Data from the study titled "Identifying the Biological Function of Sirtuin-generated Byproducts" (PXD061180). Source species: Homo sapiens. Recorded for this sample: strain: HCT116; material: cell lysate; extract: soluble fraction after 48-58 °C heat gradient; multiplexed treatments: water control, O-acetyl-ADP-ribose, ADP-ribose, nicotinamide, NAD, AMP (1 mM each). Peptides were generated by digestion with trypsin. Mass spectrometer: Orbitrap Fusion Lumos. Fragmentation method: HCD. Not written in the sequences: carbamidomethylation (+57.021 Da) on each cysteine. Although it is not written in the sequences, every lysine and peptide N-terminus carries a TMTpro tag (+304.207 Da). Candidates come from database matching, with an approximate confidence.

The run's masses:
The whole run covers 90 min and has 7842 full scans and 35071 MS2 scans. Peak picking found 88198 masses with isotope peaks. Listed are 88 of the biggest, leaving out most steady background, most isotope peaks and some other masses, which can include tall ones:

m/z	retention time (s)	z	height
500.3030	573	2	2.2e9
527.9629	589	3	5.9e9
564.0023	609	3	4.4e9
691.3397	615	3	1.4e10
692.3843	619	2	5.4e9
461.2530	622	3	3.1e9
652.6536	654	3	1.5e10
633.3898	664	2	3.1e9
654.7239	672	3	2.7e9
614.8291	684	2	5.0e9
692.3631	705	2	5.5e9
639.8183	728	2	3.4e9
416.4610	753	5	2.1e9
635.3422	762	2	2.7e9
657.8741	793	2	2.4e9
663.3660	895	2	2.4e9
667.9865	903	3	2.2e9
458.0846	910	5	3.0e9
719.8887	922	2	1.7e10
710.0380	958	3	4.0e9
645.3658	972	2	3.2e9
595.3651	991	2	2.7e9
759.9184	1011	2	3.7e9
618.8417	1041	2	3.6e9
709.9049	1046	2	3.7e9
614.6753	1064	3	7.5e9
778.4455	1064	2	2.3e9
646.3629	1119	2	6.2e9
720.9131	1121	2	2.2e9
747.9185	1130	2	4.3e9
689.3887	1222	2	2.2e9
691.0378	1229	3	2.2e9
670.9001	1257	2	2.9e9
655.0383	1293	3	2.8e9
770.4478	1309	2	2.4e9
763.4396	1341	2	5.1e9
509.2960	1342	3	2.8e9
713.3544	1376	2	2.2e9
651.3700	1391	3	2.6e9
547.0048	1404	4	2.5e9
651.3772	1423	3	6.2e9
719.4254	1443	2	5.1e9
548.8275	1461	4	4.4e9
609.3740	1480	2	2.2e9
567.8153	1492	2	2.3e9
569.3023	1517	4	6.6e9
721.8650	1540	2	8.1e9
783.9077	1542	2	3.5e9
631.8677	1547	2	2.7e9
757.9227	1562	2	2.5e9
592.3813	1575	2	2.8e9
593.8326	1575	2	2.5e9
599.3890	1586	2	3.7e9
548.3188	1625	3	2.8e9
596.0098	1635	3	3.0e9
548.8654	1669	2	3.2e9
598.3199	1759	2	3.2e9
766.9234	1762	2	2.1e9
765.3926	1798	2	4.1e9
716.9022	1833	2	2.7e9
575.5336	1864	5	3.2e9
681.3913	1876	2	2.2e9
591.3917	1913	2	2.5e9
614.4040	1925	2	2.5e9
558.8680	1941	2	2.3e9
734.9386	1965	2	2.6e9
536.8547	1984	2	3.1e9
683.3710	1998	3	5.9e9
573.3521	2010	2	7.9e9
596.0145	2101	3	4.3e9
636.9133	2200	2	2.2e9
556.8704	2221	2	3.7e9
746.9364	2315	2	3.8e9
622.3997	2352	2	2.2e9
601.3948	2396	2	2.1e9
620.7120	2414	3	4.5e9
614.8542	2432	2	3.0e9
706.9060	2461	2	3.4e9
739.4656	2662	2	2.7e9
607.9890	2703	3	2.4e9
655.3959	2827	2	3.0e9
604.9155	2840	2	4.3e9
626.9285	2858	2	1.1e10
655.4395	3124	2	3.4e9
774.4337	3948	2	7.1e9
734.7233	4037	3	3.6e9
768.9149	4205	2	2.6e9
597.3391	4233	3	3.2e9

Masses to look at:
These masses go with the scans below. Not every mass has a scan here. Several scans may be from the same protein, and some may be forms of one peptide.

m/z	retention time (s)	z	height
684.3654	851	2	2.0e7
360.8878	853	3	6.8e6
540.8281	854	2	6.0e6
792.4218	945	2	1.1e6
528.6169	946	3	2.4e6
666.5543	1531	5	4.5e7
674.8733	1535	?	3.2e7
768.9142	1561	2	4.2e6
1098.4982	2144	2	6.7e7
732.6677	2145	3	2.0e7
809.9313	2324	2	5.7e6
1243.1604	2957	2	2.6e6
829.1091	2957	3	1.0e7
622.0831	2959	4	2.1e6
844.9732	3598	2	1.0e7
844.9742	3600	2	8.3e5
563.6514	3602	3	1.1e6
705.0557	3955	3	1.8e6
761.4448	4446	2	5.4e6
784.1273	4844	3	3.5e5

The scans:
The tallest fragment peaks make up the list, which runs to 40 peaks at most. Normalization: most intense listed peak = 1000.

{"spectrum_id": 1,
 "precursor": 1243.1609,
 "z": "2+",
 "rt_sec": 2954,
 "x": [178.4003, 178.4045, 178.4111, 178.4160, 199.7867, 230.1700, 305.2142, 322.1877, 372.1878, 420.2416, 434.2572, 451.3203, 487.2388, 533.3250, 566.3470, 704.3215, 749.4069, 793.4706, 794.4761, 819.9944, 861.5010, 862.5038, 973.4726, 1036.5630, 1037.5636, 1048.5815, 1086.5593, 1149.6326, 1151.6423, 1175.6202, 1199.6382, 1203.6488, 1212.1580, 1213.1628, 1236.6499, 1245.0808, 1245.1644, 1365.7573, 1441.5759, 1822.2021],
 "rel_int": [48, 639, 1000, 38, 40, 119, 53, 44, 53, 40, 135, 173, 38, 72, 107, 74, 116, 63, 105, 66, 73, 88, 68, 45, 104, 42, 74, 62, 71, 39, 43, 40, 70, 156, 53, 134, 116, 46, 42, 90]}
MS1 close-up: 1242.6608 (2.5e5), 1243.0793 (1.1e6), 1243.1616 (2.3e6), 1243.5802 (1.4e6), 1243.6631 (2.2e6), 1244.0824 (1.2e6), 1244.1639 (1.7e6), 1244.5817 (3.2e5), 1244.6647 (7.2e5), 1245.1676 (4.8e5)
Ions assigned:
y1 451.3203
y2 566.3470
y5 793.4706
y7 1036.5630
y8 1149.6326
b1 434.2572
b2 533.3250
b4 749.4069
intact tag 305.2142
Hits:
- EVTDM(+15.99)NLNVINEGGIDK (99%)
Protein: Protein Niban 2 (NIBAN2, Q96TA1)

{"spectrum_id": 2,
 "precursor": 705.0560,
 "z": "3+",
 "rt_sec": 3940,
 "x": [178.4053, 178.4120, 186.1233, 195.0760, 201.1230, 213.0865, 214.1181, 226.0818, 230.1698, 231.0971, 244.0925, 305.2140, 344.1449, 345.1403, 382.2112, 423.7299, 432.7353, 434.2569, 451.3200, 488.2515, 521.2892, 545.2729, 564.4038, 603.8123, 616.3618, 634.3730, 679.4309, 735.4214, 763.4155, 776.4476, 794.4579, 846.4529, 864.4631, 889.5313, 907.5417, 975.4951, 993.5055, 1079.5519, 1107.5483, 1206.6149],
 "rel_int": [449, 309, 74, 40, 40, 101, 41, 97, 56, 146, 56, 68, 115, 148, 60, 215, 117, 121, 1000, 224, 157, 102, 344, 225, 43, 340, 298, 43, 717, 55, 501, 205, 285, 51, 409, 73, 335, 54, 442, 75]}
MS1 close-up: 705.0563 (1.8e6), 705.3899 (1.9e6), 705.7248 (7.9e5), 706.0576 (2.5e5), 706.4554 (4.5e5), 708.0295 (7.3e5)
Ions assigned:
y1 451.3200
y2 564.4038
y3 679.4309
y4 794.4579
y5 907.5417
b1 434.2569
b2 521.2892
b3 634.3730
b4 763.4155
b5 864.4631
b6 993.5055
b7 1107.5483
b8 1206.6149
y4-H2O 776.4476
y5-H2O 889.5313
b3-H2O 616.3618
b5-H2O 846.4529
b6-H2O 975.4951
a4 735.4214
a7 1079.5519
int(NV-CO) 186.1233
int(SL) 201.1230
int(ET-H2O) 213.0865
int(NV) 214.1181
int(EN-H2O) 226.0818
int(ET) 231.0971
int(EN) 244.0925
int(LDD) 344.1449
int(TEN) 345.1403
intact tag 305.2140
Hits:
- ESLETENVLDDIK (99%)
Protein: DNA endonuclease RBBP8 (RBBP8, Q99708)

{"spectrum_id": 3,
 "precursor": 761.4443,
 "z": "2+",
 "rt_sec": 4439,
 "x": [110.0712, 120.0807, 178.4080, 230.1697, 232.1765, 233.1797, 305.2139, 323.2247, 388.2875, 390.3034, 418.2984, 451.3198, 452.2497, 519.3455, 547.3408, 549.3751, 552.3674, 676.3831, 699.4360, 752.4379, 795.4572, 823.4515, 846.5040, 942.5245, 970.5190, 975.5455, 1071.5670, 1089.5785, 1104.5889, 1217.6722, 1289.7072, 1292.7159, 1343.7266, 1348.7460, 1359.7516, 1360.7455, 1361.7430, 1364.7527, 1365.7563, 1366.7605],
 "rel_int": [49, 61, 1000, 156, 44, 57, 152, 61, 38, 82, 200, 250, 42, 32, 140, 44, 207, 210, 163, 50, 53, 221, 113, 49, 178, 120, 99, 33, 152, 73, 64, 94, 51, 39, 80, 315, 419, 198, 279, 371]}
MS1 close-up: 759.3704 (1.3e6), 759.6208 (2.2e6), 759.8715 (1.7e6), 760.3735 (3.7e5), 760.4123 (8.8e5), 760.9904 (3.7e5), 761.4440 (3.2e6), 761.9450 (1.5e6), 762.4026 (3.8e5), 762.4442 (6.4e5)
Ions assigned:
y1 451.3198
y2 552.3674
y3 699.4360
y4 846.5040
y5 975.5455
y6 1104.5889
b1 418.2984
b2 547.3408
b3 676.3831
b4 823.4515
b5 970.5190
b6 1071.5670
a1 390.3034
a2 519.3455
a4 795.4572
a5 942.5245
prec-H2O^2 752.4379
imm. F 120.0807
intact tag 305.2139
Hits:
- LEEFFTK (65%)
- IEEFFTK (30%)
Protein: DNA endonuclease RBBP8 (RBBP8, Q99708) (or a close relative)

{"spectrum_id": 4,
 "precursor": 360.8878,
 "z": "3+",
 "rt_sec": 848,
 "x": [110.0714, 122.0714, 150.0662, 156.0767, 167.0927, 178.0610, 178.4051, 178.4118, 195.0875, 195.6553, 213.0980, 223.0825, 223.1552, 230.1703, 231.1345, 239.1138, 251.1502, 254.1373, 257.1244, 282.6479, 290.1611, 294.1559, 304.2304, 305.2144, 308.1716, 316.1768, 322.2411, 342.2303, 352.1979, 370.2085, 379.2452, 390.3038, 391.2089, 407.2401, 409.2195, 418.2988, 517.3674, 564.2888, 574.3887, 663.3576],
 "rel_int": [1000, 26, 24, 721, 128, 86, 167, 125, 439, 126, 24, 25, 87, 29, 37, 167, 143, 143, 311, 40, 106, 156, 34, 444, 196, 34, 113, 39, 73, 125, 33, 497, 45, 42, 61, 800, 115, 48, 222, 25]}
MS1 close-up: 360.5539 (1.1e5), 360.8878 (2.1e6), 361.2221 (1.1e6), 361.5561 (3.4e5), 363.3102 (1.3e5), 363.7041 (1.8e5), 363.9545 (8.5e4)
Ions assigned:
y1 156.0767
y2 257.1244
y3 370.2085
y4^2 254.1373
y5 564.2888
y5^2 282.6479
y6 663.3576
b1 418.2988
b2 517.3674
b3 574.3887
y2-H2O 239.1138
y3-H2O 352.1979
a1 390.3038
int(GH-CO) 167.0927
int(GH) 195.0875
int(HL-CO) 223.1552
int(HL) 251.1502
int(VGH) 294.1559
int(GHL) 308.1716
int(VGHL) 407.2401
int(GHLT) 409.2195
imm. H 110.0714
intact tag 305.2144
Hits:
- IVGHLTH (95%)
Protein: Acetyl-CoA acetyltransferase, mitochondrial (ACAT1, P24752) (or a close relative)

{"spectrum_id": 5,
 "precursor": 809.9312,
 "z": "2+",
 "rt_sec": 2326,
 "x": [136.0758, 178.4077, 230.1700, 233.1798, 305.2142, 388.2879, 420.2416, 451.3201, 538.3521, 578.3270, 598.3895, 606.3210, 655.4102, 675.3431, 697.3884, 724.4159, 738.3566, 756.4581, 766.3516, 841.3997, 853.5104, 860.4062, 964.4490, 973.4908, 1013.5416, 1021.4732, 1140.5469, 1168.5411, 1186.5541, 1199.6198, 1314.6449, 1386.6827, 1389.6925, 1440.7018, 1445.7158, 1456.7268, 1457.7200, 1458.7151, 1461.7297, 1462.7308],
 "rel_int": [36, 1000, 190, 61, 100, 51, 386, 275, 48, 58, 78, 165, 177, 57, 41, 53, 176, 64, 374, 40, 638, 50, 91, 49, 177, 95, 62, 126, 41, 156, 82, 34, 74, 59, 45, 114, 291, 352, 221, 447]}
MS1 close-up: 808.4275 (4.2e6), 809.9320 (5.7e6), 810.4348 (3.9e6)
Ions assigned:
y1 451.3201
y2 598.3895
y3 655.4102
y4 756.4581
y5 853.5104
y6 1013.5416
y7 1199.6198
b1 420.2416
b2 606.3210
b3 766.3516
b5 964.4490
b6 1021.4732
b7 1168.5411
a2 578.3270
a3 738.3566
a7 1140.5469
intact tag 305.2142
Hits:
- DWCPTGFK (99%)
Protein: Tubulin alpha-1A chain (TUBA1A, Q71U36) (or a close relative)

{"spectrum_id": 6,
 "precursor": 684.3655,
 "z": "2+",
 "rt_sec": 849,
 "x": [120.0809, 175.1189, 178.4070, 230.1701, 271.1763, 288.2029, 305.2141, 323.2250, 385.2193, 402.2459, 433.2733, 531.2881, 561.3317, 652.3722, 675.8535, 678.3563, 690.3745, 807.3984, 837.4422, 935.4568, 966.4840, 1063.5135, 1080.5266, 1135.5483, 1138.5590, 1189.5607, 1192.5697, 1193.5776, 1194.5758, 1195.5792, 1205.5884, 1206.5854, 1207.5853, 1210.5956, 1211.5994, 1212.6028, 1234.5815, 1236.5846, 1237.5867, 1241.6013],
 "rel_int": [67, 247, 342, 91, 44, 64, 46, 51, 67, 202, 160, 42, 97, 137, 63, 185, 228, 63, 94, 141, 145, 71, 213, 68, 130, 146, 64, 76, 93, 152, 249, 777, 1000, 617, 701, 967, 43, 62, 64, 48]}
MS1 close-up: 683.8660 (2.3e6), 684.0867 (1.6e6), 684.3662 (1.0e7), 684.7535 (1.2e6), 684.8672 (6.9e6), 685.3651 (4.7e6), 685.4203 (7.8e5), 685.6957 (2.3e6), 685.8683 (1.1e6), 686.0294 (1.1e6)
Ions assigned:
y1 175.1189
y2 288.2029
y3 402.2459
y4 531.2881
y5 678.3563
y6 807.3984
y7 935.4568
b1 433.2733
b2 561.3317
b3 690.3745
b4 837.4422
b5 966.4840
b6 1080.5266
y2-NH3 271.1763
y3-NH3 385.2193
prec-NH3^2 675.8535
imm. F 120.0809
intact tag 305.2141
Hits:
- QQEFENIR (99%)
Protein: DNA endonuclease RBBP8 (RBBP8, Q99708)

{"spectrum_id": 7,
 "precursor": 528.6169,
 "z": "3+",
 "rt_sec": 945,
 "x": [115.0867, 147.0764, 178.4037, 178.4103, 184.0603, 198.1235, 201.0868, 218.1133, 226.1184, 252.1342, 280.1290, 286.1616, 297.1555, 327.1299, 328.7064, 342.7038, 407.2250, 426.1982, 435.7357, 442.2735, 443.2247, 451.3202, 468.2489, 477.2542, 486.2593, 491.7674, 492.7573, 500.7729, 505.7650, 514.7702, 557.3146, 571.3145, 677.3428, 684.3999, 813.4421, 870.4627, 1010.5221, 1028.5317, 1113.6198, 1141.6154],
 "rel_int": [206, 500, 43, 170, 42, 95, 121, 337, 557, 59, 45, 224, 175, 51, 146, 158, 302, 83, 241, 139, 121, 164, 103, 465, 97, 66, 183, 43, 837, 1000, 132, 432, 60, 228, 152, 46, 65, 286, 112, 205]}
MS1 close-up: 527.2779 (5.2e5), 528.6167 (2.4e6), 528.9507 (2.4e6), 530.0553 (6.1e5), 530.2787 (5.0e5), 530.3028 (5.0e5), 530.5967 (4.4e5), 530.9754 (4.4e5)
Ions assigned:
y1 147.0764
y2 218.1133
y4 443.2247
b1 442.2735
b2 571.3145
b2^2 286.1616
b3 684.3999
b3^2 342.7038
b4 813.4421
b4^2 407.2250
b5 870.4627
b5^2 435.7357
b6^2 486.2593
b7 1028.5317
b7^2 514.7702
b8 1141.6154
y2-NH3 201.0868
y4-NH3 426.1982
b6-H2O^2 477.2542
b7-H2O 1010.5221
b7-H2O^2 505.7650
a8 1113.6198
int(PQ-CO) 198.1235
int(PQ) 226.1184
int(PQA) 297.1555
Hits:
- HEIEGTGLPQAQ (99%)
Protein: Protein Niban 2 (NIBAN2, Q96TA1)

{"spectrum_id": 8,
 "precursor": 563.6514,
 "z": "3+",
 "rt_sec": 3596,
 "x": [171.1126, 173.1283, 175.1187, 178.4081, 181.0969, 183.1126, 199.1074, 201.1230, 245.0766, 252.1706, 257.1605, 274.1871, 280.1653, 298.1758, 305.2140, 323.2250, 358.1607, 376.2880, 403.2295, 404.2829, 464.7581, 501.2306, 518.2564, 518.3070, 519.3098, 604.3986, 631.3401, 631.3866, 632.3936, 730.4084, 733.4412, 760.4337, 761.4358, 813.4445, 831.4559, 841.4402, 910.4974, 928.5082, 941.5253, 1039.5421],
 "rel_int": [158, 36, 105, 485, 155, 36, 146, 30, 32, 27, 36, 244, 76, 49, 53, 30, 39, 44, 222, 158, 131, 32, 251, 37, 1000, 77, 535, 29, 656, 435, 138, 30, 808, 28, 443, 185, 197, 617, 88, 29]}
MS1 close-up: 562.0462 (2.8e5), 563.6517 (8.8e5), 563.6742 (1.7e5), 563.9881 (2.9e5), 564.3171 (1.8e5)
Ions assigned:
y1 175.1187
y2 274.1871
y3 403.2295
y4 518.2564
y5 631.3401
y6 730.4084
y7 831.4559
y8 928.5082
y8^2 464.7581
b1 404.2829
b2 519.3098
b3 632.3936
b4 761.4358
y2-NH3 257.1605
y4-NH3 501.2306
y7-H2O 813.4445
y8-H2O 910.4974
y9-H2O 1039.5421
b6-H2O 941.5253
a1 376.2880
a3 604.3986
a4 733.4412
int(PT-CO) 171.1126
int(TV-CO) 173.1283
int(PT-H2O) 181.0969
int(TV-H2O) 183.1126
int(PT) 199.1074
int(TV) 201.1230
int(DE) 245.0766
int(PTV-H2O) 280.1653
int(PTV) 298.1758
int(DLE) 358.1607
intact tag 305.2140
Hits:
- VDLEPTVIDEVR (99%)
Protein: Tubulin alpha-1A chain (TUBA1A, Q71U36) (or a close relative)

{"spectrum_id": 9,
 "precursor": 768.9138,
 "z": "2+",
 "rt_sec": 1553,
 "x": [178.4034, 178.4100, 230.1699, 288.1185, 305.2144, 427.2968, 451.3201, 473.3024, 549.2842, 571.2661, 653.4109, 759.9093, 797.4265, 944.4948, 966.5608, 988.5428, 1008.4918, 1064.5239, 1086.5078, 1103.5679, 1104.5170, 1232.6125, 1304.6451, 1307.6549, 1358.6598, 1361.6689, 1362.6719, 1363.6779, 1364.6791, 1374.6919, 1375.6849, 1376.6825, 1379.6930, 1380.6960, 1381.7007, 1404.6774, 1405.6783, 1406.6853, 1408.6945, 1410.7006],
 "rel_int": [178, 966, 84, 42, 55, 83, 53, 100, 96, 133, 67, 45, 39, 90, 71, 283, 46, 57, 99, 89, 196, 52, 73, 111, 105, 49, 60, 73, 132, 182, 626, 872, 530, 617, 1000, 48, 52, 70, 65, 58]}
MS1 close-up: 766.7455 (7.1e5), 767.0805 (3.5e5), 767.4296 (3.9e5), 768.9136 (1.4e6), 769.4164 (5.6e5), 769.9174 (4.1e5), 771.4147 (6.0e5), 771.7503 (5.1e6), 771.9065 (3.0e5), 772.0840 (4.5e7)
Ions assigned:
y1 451.3201
y6 988.5428
y7 1103.5679
b2 549.2842
b7 1086.5078
prec-H2O^2 759.9093
intact tag 305.2144
Hits:
- EDMAALEK plus a sodium ion in place of a proton (+21.982 Da), site not determined (30%)
Protein: Tubulin alpha-1A chain (TUBA1A, Q71U36) (or a close relative), if the peptide is right

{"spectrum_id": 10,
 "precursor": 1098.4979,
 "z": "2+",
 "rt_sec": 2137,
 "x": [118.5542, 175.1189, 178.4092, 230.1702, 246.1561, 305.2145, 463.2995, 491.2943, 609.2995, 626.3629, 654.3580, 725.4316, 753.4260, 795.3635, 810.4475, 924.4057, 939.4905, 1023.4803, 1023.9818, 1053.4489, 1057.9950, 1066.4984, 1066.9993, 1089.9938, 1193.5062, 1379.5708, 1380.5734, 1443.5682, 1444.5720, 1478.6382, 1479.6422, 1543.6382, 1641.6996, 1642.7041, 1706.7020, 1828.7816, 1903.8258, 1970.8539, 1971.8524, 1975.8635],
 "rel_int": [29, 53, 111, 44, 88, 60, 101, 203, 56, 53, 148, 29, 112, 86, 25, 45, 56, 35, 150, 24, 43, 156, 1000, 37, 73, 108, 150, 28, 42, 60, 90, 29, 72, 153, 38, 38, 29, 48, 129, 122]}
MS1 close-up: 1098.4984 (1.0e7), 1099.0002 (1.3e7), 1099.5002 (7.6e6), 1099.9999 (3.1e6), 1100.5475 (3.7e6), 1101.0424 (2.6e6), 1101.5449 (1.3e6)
Ions assigned:
y1 175.1189
y2 246.1561
y5 609.2995
y7 795.3635
y8 924.4057
y9 1053.4489
y13 1443.5682
b1 491.2943
b2 654.3580
b3 753.4260
b4 810.4475
b5 939.4905
y11-CH4SO 1193.5062
y13-CH4SO 1379.5708
y14-CH4SO 1478.6382
y15-CH4SO 1641.6996
a1 463.2995
a2 626.3629
a3 725.4316
prec-CH4SO^2 1066.4984
prec-NH3^2 1089.9938
intact tag 305.2145
y13-CH4SO+i 1380.5734
y13+i 1444.5720
y14-CH4SO+i 1479.6422
Hits:
- WYVGEGM(+15.99)EEGEFSEAR (99%)
Protein: Tubulin alpha-1A chain (TUBA1A, Q71U36) (or a close relative)

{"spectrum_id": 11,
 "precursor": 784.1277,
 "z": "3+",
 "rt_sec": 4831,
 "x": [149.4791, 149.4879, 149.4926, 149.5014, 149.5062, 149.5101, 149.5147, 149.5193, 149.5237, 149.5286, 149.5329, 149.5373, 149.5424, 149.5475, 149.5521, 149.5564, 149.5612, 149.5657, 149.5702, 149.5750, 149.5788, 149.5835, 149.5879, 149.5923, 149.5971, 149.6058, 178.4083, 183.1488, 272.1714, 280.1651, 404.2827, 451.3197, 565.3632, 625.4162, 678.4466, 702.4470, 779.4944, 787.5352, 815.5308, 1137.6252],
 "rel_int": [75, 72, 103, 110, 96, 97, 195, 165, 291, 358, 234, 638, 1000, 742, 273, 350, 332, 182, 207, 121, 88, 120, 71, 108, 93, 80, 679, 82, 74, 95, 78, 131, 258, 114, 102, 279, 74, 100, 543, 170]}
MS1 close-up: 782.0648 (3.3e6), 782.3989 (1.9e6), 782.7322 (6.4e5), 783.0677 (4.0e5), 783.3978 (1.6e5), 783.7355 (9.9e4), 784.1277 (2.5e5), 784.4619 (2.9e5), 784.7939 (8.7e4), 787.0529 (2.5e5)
Ions assigned:
y1 451.3197
y2 565.3632
y3 678.4466
y4 779.4944
y7 1137.6252
b1 404.2827
b5 702.4470
b6 815.5308
a6 787.5352
Hits:
- VLGAGLPISTPCTTINK (99%)
Protein: Acetyl-CoA acetyltransferase, mitochondrial (ACAT1, P24752)

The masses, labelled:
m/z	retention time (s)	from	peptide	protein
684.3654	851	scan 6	QQEFENIR	RBBP8
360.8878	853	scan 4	IVGHLTH	ACAT1 (or a close relative)
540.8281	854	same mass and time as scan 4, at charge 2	IVGHLTH	ACAT1 (or a close relative)
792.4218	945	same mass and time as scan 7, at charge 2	HEIEGTGLPQAQ	NIBAN2
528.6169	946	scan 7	HEIEGTGLPQAQ	NIBAN2
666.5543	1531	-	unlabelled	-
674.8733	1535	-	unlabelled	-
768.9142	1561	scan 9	EDMAALEK and a sodium ion in place of a proton (+21.982 Da), position not fixed by the fragments (only a guess)	TUBA1A (or a close relative), if the peptide is right
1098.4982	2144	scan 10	WYVGEGM(+15.99)EEGEFSEAR	TUBA1A (or a close relative)
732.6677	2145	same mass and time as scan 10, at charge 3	WYVGEGM(+15.99)EEGEFSEAR	TUBA1A (or a close relative)
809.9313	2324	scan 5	DWCPTGFK	TUBA1A (or a close relative)
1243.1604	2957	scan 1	EVTDM(+15.99)NLNVINEGGIDK	NIBAN2
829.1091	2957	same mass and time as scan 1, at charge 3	EVTDM(+15.99)NLNVINEGGIDK	NIBAN2
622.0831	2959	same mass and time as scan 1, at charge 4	EVTDM(+15.99)NLNVINEGGIDK	NIBAN2
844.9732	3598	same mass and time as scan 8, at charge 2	VDLEPTVIDEVR	TUBA1A (or a close relative)
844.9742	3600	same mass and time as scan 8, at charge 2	VDLEPTVIDEVR	TUBA1A (or a close relative)
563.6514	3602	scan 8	VDLEPTVIDEVR	TUBA1A (or a close relative)
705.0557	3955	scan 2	ESLETENVLDDIK	RBBP8
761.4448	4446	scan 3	LEEFFTK (I or L uncertain)	RBBP8 (or a close relative)
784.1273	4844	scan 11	VLGAGLPISTPCTTINK	ACAT1

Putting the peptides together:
- Scans 1 and 7: 2 peptides of Protein Niban 2 (NIBAN2, Q96TA1). These scans cover residues 46-57 and 368-384 of its 746 residues.
- Scans 2, 3 and 6: 3 peptides of DNA endonuclease RBBP8 (RBBP8, Q99708). These scans cover residues 56-62, 103-110 and 592-604 of its 897 residues. 1 of the peptides could also come from a close relative.
- Scans 4 and 11: 2 peptides of Acetyl-CoA acetyltransferase, mitochondrial (ACAT1, P24752). These scans cover residues 108-124 and 394-400 of its 427 residues. 1 of the peptides could also come from a close relative.
- Scans 5, 8 and 10: 3 peptides of Tubulin alpha-1A chain (TUBA1A, Q71U36). These scans cover residues 68-79, 345-352 and 407-422 of its 451 residues. Each could also come from a close relative. Scan 9 may belong here too.